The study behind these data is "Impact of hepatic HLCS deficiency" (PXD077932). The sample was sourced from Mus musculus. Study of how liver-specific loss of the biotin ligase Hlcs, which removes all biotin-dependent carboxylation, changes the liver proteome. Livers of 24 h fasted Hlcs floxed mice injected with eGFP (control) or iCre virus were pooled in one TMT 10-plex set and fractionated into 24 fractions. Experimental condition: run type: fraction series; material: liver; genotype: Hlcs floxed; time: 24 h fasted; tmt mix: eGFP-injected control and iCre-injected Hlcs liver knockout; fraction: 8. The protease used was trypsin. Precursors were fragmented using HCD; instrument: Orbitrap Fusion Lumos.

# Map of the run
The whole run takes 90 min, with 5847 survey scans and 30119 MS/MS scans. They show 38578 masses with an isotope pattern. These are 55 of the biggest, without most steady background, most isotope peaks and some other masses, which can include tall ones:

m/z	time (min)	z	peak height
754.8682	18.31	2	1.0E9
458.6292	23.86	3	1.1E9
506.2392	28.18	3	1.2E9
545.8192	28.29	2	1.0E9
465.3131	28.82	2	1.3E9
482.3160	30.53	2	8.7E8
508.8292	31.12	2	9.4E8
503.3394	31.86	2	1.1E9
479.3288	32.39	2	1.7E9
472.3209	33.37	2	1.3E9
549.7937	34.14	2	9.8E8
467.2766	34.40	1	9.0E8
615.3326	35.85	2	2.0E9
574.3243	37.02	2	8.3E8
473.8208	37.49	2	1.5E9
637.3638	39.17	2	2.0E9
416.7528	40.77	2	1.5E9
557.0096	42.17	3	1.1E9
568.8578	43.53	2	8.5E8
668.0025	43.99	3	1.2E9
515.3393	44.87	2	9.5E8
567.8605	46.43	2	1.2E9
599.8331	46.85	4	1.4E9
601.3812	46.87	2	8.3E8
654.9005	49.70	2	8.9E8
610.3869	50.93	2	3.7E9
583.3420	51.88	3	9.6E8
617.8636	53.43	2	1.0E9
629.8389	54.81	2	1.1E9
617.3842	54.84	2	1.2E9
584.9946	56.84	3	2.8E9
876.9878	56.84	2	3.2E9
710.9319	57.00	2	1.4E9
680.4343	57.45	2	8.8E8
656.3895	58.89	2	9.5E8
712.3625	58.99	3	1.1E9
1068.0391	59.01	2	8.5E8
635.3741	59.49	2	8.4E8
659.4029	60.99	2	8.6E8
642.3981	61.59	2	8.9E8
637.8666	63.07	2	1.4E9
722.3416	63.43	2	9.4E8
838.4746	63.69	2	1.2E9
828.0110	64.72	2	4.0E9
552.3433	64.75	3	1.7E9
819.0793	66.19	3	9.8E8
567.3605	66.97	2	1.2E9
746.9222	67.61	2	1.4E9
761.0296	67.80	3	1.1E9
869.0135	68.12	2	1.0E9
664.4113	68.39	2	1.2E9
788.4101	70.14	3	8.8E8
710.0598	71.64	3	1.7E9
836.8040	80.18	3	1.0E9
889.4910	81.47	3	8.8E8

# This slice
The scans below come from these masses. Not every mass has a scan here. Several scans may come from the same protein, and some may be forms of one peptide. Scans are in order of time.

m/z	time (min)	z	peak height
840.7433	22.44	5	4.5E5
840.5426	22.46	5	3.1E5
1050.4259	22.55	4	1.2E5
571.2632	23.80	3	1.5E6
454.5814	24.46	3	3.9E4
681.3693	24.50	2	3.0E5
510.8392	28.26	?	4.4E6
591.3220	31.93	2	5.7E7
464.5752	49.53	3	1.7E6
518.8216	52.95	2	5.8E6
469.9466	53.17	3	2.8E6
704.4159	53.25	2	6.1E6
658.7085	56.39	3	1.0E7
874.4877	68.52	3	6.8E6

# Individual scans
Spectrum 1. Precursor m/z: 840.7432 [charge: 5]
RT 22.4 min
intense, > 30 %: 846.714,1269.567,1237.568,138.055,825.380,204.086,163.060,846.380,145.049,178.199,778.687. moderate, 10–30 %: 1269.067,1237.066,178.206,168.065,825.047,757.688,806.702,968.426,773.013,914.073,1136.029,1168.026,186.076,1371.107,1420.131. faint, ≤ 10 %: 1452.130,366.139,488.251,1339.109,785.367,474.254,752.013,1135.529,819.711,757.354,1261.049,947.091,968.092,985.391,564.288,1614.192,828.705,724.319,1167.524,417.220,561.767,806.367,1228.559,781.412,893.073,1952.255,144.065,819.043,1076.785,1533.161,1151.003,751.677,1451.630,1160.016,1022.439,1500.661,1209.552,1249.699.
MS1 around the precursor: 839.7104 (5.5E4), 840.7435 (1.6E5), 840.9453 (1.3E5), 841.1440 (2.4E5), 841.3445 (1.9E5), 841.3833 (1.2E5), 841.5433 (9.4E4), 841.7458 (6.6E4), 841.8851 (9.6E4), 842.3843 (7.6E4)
Peak identities:
417.220: y4
564.288: y5 +F
724.319: y6 +C[Carbamidomethyl]
985.391: y8 +C[Carbamidomethyl]T
781.412: b4
488.251: b6^2+ +GH
561.767: b7^2+ +M[Oxidation]
138.055: HexNAc fragment oxonium
144.065: HexNAc fragment oxonium
168.065: HexNAc-2H2O oxonium
186.076: HexNAc-H2O oxonium
204.086: HexNAc oxonium
366.139: HexHexNAc oxonium
778.687: Y0^3+
846.380: Y1^3+
914.073: Y2^3+
968.092: Y3^3+
1167.524: Y0^2+
1269.067: Y1^2+
1451.630: Y3^2+
846.714: Y1^3+ M+1
968.426: Y3^3+ M+1
1168.026: Y0^2+ M+1
1269.567: Y1^2+ M+1
1452.130: Y3^2+ M+1
Peptide: [TMT6plex]-RHEEGHM[Oxidation]LN[Glycan:HexNAc2Hex9]C[Carbamidomethyl]TC[Carbamidomethyl]FGQGR selected as M+1
How sure: 0.90
Not ruled out: nothing close

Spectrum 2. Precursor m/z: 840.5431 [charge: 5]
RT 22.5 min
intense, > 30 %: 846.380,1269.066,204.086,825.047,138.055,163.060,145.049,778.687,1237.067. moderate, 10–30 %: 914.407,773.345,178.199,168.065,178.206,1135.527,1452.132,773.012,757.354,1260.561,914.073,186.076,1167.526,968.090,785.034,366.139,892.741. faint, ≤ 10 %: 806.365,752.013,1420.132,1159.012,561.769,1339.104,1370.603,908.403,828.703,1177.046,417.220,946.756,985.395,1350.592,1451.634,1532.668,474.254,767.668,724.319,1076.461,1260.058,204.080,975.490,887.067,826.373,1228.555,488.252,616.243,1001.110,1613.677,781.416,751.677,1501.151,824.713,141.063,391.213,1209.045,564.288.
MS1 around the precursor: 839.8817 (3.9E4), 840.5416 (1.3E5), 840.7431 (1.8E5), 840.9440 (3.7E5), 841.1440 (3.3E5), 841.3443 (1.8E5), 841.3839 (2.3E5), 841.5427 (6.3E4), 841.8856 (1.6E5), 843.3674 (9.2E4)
Peak identities:
417.220: y4
564.288: y5 +F
724.319: y6 +C[Carbamidomethyl]
985.395: y8 +C[Carbamidomethyl]T
781.416: b4
391.213: b4^2+
975.490: b6 +GH
488.252: b6^2+
561.769: b7^2+ +M[Oxidation]
138.055: HexNAc fragment oxonium
168.065: HexNAc-2H2O oxonium
186.076: HexNAc-H2O oxonium
204.086: HexNAc oxonium
366.139: HexHexNAc oxonium
778.687: Y0^3+
846.380: Y1^3+
914.073: Y2^3+
968.090: Y3^3+
1167.526: Y0^2+
1269.066: Y1^2+
1370.603: Y2^2+
1451.634: Y3^2+
1532.668: Y4^2+
1613.677: Y5^2+
914.407: Y2^3+ M+1
1452.132: Y3^2+ M+1
Peptide: [TMT6plex]-RHEEGHM[Oxidation]LN[Glycan:HexNAc2Hex9]C[Carbamidomethyl]TC[Carbamidomethyl]FGQGR
How sure: 0.90
Not ruled out: nothing close

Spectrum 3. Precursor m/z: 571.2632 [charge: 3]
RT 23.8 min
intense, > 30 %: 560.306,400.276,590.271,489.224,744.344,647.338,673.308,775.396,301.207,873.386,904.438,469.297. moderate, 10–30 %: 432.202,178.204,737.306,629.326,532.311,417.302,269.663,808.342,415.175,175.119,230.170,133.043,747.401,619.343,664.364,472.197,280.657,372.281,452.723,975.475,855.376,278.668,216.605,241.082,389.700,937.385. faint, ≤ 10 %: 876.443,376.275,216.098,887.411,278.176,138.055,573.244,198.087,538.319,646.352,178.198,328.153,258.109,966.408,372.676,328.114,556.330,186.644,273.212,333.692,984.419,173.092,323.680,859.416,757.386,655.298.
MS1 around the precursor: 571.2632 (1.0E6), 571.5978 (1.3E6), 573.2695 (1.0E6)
Peak identities:
175.119: y1 +R
432.202: y3 +PC[Carbamidomethyl]
216.605: y3^2+
489.224: y4 +G
590.271: y5 +T
737.306: y6 +M[Oxidation]
808.342: y7 +A
937.385: y8 +E
301.207: b1 +[TMT6plex]-A
400.276: b2 +V
560.306: b3 +C[Carbamidomethyl]
647.338: b4 +S
775.396: b5 +Q
904.438: b6 +E
975.475: b7 +A
415.175: y3-17
472.197: y4-17
573.244: y5-17
673.308: y6-64
744.344: y7-64
873.386: y8-64
629.326: b4-18
757.386: b5-18
887.411: b6-17
273.212: a1
372.281: a2
532.311: a3
619.343: a4
747.401: a5
876.443: a6
198.087: internal SQ-18
216.098: internal SQ
258.109: internal QE
133.043: imm C(cam)
230.170: whole tag
Peptide: [TMT6plex]-AVC[Carbamidomethyl]SQEAM[Oxidation]TGPC[Carbamidomethyl]R
How sure: 0.99
Not ruled out: nothing close

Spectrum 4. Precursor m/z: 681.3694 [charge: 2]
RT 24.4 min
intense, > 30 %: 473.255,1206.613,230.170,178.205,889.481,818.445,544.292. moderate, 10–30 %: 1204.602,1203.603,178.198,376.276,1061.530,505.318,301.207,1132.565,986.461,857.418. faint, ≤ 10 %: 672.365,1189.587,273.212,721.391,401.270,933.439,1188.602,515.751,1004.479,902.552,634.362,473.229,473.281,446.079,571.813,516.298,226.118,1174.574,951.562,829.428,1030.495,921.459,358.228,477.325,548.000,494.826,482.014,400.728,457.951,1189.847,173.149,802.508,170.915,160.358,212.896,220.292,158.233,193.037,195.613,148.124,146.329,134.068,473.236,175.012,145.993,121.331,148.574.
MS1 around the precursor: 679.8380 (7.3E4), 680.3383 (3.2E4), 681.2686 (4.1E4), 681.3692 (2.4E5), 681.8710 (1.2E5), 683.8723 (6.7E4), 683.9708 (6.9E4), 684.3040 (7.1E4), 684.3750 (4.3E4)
Peak identities:
376.276: y1 +K[TMT6plex]
505.318: y2 +E
634.362: y3 +E
721.391: y4 +S
818.445: y5 +P
889.481: y6 +A
1061.530: y8 +GD
301.207: b1 +[TMT6plex]-A
358.228: b2 +G
473.255: b3 +D
544.292: b4 +A
857.418: b7 +PSE
986.461: b8 +E
273.212: a1
516.298: a4
829.428: a7
672.365: prec-18^2+
230.170: whole tag
Peptide: [TMT6plex]-AGDAPSEEK[TMT6plex]
How sure: 0.99
Not ruled out: nothing close

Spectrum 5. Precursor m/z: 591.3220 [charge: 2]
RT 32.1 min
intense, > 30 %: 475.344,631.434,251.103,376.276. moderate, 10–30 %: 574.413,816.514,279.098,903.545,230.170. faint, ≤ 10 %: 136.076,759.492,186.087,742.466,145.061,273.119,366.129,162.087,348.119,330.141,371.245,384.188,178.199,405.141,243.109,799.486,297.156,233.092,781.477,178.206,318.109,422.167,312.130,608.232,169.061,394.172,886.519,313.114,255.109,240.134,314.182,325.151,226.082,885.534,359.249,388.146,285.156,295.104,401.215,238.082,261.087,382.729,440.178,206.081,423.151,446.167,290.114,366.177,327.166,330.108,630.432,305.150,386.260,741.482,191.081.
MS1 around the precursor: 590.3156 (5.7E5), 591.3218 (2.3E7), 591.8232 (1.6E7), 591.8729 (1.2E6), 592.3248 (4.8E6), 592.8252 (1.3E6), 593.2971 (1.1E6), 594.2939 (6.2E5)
Peak identities:
376.276: y1 +K[TMT6plex]
475.344: y2 +V
574.413: y3 +V
631.434: y4 +G
759.492: y5 +Q
816.514: y6 +G
903.545: y7 +S
279.098: b2 +DY
366.129: b3 +S
423.151: b4 +G
608.232: b6 +QG
359.249: y1-17
742.466: y5-17
799.486: y6-17
885.534: y7-18
886.519: y7-17
261.087: b2-18
348.119: b3-18
405.141: b4-18
251.103: a2
145.061: internal SG
186.087: internal GQ
243.109: internal GQG
255.109: internal SGQ-18
273.119: internal SGQ
285.156: internal QGV
330.141: internal SGQG
136.076: imm Y
230.170: whole tag
Peptide: DYSGQGVVK[TMT6plex]
How sure: 0.99
Not ruled out: nothing close

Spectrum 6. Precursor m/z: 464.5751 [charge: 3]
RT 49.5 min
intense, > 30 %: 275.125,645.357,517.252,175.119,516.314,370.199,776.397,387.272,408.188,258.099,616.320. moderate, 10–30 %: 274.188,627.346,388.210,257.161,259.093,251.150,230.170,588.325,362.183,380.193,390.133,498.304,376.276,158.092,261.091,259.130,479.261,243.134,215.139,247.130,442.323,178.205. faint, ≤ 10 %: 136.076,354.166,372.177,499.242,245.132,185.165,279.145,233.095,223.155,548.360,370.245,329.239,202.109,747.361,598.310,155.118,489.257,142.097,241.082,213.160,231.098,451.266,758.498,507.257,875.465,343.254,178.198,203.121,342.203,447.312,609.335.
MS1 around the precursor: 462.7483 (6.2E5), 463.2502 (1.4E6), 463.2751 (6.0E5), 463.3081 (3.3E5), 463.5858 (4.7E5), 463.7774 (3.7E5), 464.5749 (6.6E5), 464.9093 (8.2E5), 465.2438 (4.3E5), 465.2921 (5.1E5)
Peak identities:
175.119: y1 +R
274.188: y2 +V
387.272: y3 +L
516.314: y4 +E
645.357: y5 +E
776.397: y6 +M
875.465: y7 +V
275.125: b2 +HH
388.210: b3 +L
517.252: b4 +E
259.130: b4^2+
616.320: b5 +V
747.361: b6 +M
158.092: y1-17
257.161: y2-17
370.245: y3-17
498.304: y4-18
627.346: y5-18
380.193: y6-17^2+
370.199: b3-18
499.242: b4-18
598.310: b5-18
247.130: a2
489.257: a4
588.325: a5
185.165: internal LV-28
213.160: internal LV
215.139: internal LE-28
223.155: internal HL-28
231.098: internal EE-28
233.095: internal ME-28
241.082: internal EE-18
243.134: internal LE
251.150: internal HL
259.093: internal EE
261.091: internal ME
342.203: internal LEV
354.166: internal EEL-18
372.177: internal EEL
390.133: internal MEE
479.261: internal HLEV
Peptide: HHLEVMEELVR
How sure: 0.99
Not ruled out: nothing close

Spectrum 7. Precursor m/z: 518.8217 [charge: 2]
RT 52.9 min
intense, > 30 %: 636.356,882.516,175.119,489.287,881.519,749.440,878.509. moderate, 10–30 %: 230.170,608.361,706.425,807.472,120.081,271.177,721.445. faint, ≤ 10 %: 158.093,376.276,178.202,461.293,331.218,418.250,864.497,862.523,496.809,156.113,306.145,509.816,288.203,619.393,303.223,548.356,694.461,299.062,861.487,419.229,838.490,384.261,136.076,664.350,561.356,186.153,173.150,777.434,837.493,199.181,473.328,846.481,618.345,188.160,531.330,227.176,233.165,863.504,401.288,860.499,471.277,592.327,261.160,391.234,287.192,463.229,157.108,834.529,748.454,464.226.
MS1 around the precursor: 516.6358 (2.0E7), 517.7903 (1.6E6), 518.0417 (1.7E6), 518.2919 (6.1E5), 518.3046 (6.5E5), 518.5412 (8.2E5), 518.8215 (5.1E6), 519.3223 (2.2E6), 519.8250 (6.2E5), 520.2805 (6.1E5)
Peak identities:
175.119: y1 +R
288.203: y2 +L
401.288: y3 +I
548.356: y4 +F
619.393: y5 +A
706.425: y6 +S
331.218: b1 +[TMT6plex]-T
418.250: b2 +S
489.287: b3 +A
636.356: b4 +F
749.440: b5 +I
862.523: b6 +L
157.108: y1-18
158.093: y1-17
271.177: y2-17
384.261: y3-17
531.330: y4-17
471.277: b3-18
618.345: b4-18
303.223: a1
461.293: a3
608.361: a4
721.445: a5
834.529: a6
509.816: prec-18^2+
199.181: internal IL-28
227.176: internal IL
233.165: internal FI-28
261.160: internal FI
306.145: internal SAF
419.229: internal SAFI
120.081: imm F
230.170: whole tag
Peptide: [TMT6plex]-TSAFILR
How sure: 0.99
Not ruled out: nothing close

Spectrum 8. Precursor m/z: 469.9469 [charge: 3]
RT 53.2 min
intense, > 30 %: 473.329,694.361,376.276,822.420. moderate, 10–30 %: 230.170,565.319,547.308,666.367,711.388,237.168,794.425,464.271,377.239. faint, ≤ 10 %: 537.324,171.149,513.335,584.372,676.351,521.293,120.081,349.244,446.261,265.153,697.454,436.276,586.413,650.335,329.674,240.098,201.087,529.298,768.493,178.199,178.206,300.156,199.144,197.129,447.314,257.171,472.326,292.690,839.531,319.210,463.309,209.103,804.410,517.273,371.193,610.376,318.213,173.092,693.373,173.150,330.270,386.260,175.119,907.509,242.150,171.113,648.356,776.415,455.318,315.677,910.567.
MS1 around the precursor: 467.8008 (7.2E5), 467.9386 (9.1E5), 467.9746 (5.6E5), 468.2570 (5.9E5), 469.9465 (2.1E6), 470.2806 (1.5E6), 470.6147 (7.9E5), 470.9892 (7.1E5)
Peak identities:
376.276: y1 +K[TMT6plex]
473.329: y2 +P
237.168: y2^2+
586.413: y3 +L
377.239: b1 +[TMT6plex]-F
464.271: b2 +S
565.319: b3 +T
694.361: b4 +E
822.420: b5 +Q
455.318: y2-18
446.261: b2-18
547.308: b3-18
676.351: b4-18
804.410: b5-18
349.244: a1
436.276: a2
537.324: a3
666.367: a4
794.425: a5
242.150: internal QL
371.193: internal EQL
120.081: imm F
230.170: whole tag
Peptide: [TMT6plex]-FSTEQLPK[TMT6plex]
How sure: 0.99
Not ruled out: nothing close

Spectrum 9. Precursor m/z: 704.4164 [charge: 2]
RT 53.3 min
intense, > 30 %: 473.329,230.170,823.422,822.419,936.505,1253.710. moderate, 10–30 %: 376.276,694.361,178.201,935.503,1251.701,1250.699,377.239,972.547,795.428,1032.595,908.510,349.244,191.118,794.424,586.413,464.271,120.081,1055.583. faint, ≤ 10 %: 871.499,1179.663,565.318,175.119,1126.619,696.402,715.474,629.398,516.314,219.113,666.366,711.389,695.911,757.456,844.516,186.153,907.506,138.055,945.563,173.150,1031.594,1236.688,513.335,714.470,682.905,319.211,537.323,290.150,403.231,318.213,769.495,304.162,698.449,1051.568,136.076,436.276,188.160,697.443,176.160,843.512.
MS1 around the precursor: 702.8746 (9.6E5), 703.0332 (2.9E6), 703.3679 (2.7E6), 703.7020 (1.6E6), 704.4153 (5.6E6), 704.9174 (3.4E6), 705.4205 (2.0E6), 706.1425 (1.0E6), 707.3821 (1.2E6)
The same neutral mass as scan 8, at another charge and at about the same time. The peaks in common include that scan's b1, b2, b3, b4, b5, y1, y2 and y3.
Peak identities:
376.276: y1 +K[TMT6plex]
473.329: y2 +P
586.413: y3 +L
714.470: y4 +Q
843.512: y5 +E
1031.594: y7 +ST
377.239: b1 +[TMT6plex]-F
464.271: b2 +S
565.318: b3 +T
694.361: b4 +E
822.419: b5 +Q
935.503: b6 +L
697.443: y4-17
349.244: a1
436.276: a2
537.323: a3
666.366: a4
794.424: a5
907.506: a6
120.081: imm F
230.170: whole tag
Peptide: [TMT6plex]-FSTEQLPK[TMT6plex]
How sure: 0.99
Not ruled out: nothing close

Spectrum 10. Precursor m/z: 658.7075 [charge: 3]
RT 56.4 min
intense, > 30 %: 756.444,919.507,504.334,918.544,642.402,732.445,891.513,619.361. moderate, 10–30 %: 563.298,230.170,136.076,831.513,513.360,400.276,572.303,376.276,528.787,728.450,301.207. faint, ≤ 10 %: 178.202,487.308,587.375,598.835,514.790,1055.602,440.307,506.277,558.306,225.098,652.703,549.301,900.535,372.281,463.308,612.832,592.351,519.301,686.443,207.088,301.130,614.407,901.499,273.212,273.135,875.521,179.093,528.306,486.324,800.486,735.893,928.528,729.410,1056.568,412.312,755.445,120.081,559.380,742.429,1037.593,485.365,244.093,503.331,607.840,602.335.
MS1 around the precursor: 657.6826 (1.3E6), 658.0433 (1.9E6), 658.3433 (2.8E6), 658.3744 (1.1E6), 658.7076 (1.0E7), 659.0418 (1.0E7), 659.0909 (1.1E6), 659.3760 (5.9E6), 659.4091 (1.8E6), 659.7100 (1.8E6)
Peak identities:
376.276: y1 +K[TMT6plex]
504.334: y2 +Q
619.361: y3 +D
732.445: y4 +L
831.513: y5 +V
918.544: y6 +S
1055.602: y7 +H
528.306: y7^2+
301.207: b1 +[TMT6plex]-A
400.276: b2 +V
513.360: b3 +L
642.402: b4 +E
756.444: b5 +N
919.507: b6 +Y
1056.568: b7 +H
528.787: b7^2+
572.303: b8^2+ +S
735.893: b11^2+ +VLD
486.324: y2-18
487.308: y2-17
602.335: y3-17
900.535: y6-18
1037.593: y7-18
519.301: y7-18^2+
901.499: b6-18
563.298: b8-18^2+
612.832: b9-18^2+
273.212: a1
372.281: a2
485.365: a3
614.407: a4
728.450: a5
891.513: a6
652.703: prec-18^3+
207.088: internal HS-18
225.098: internal HS
244.093: internal EN
273.135: internal YH-28
301.130: internal YH
136.076: imm Y
230.170: whole tag
Peptide: [TMT6plex]-AVLENYHSVLDQK[TMT6plex]
How sure: 0.99
Not ruled out: nothing close

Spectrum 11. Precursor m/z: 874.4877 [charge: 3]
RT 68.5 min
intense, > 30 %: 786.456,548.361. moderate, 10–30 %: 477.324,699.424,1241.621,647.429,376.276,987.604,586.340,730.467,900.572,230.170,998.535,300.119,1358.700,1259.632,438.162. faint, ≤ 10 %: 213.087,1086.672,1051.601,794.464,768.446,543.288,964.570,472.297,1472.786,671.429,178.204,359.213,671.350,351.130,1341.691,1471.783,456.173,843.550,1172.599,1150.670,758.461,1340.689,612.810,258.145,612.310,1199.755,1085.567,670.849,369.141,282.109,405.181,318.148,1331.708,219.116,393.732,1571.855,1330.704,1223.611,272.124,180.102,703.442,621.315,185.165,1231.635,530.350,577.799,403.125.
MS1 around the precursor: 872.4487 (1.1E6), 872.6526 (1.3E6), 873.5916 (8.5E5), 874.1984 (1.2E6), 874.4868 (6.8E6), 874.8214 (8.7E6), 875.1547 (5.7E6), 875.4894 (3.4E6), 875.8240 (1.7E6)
Peak identities:
376.276: y1 +K[TMT6plex]
477.324: y2 +T
548.361: y3 +A
647.429: y4 +V
794.464: y5 +M[Oxidation]
964.570: y7 +GL
1051.601: y8 +S
1150.670: y9 +V
359.213: b1 +[TMT6plex]-E
472.297: b2 +I
586.340: b3 +N
699.424: b4 +L
786.456: b5 +S
998.535: b7 +PD
1085.567: b8 +S
1172.599: b9 +S
1259.632: b10 +S
1358.700: b11 +V
1471.783: b12 +I
530.350: y3-18
730.467: y5-64
843.550: y6-64
900.572: y7-64
987.604: y8-64
1086.672: y9-64
1199.755: y10-64
768.446: b5-18
1241.621: b10-18
1340.689: b11-18
671.429: a4
758.461: a5
1231.635: a10
1330.704: a11
213.087: internal PD
258.145: internal SGL
282.109: internal SPD-18
300.119: internal SPD
318.148: internal GLM[Oxidation]
405.181: internal SGLM[Oxidation]
230.170: whole tag
1331.708: a11 M+1
1341.691: b11-18 M+1
1472.786: b12 M+1
Peptide: [TMT6plex]-EINLSPDSSSVIVSGLM[Oxidation]VATK[TMT6plex]
How sure: 0.99
Not ruled out: nothing close

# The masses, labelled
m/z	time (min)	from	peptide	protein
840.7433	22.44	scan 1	[TMT6plex]-RHEEGHM[Oxidation]LN[Glycan:HexNAc2Hex9]C[Carbamidomethyl]TC[Carbamidomethyl]FGQGR selected as M+1	Fn1
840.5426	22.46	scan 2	[TMT6plex]-RHEEGHM[Oxidation]LN[Glycan:HexNAc2Hex9]C[Carbamidomethyl]TC[Carbamidomethyl]FGQGR	Fn1
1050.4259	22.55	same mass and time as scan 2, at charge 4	[TMT6plex]-RHEEGHM[Oxidation]LN[Glycan:HexNAc2Hex9]C[Carbamidomethyl]TC[Carbamidomethyl]FGQGR	Fn1
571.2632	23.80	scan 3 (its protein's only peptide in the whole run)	[TMT6plex]-AVC[Carbamidomethyl]SQEAM[Oxidation]TGPC[Carbamidomethyl]R	Cdebp (rests on one peptide)
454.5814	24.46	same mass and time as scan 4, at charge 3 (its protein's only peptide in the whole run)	[TMT6plex]-AGDAPSEEK[TMT6plex]	Gap43 (rests on one peptide)
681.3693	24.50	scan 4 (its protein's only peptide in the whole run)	[TMT6plex]-AGDAPSEEK[TMT6plex]	Gap43 (rests on one peptide)
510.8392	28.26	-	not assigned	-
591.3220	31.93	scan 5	DYSGQGVVK[TMT6plex]	Wdr1
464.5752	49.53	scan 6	HHLEVMEELVR	Gusb
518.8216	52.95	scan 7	[TMT6plex]-TSAFILR	Gusb
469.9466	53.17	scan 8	[TMT6plex]-FSTEQLPK[TMT6plex]	Tfam
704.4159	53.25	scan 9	[TMT6plex]-FSTEQLPK[TMT6plex]	Tfam
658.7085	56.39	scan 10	[TMT6plex]-AVLENYHSVLDQK[TMT6plex]	Gusb
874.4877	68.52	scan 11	[TMT6plex]-EINLSPDSSSVIVSGLM[Oxidation]VATK[TMT6plex]	Fn1

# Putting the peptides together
- Scans 1, 2 and 11: 2 peptides of Fibronectin (Fn1, P11276). These scans cover residues 534-550 and 1857-1877 of its 2477 residues.
- Scans 6, 7 and 10: 3 peptides of Beta-glucuronidase (Gusb, P12265). These scans cover residues 421-431, 560-572 and 613-619 of its 648 residues.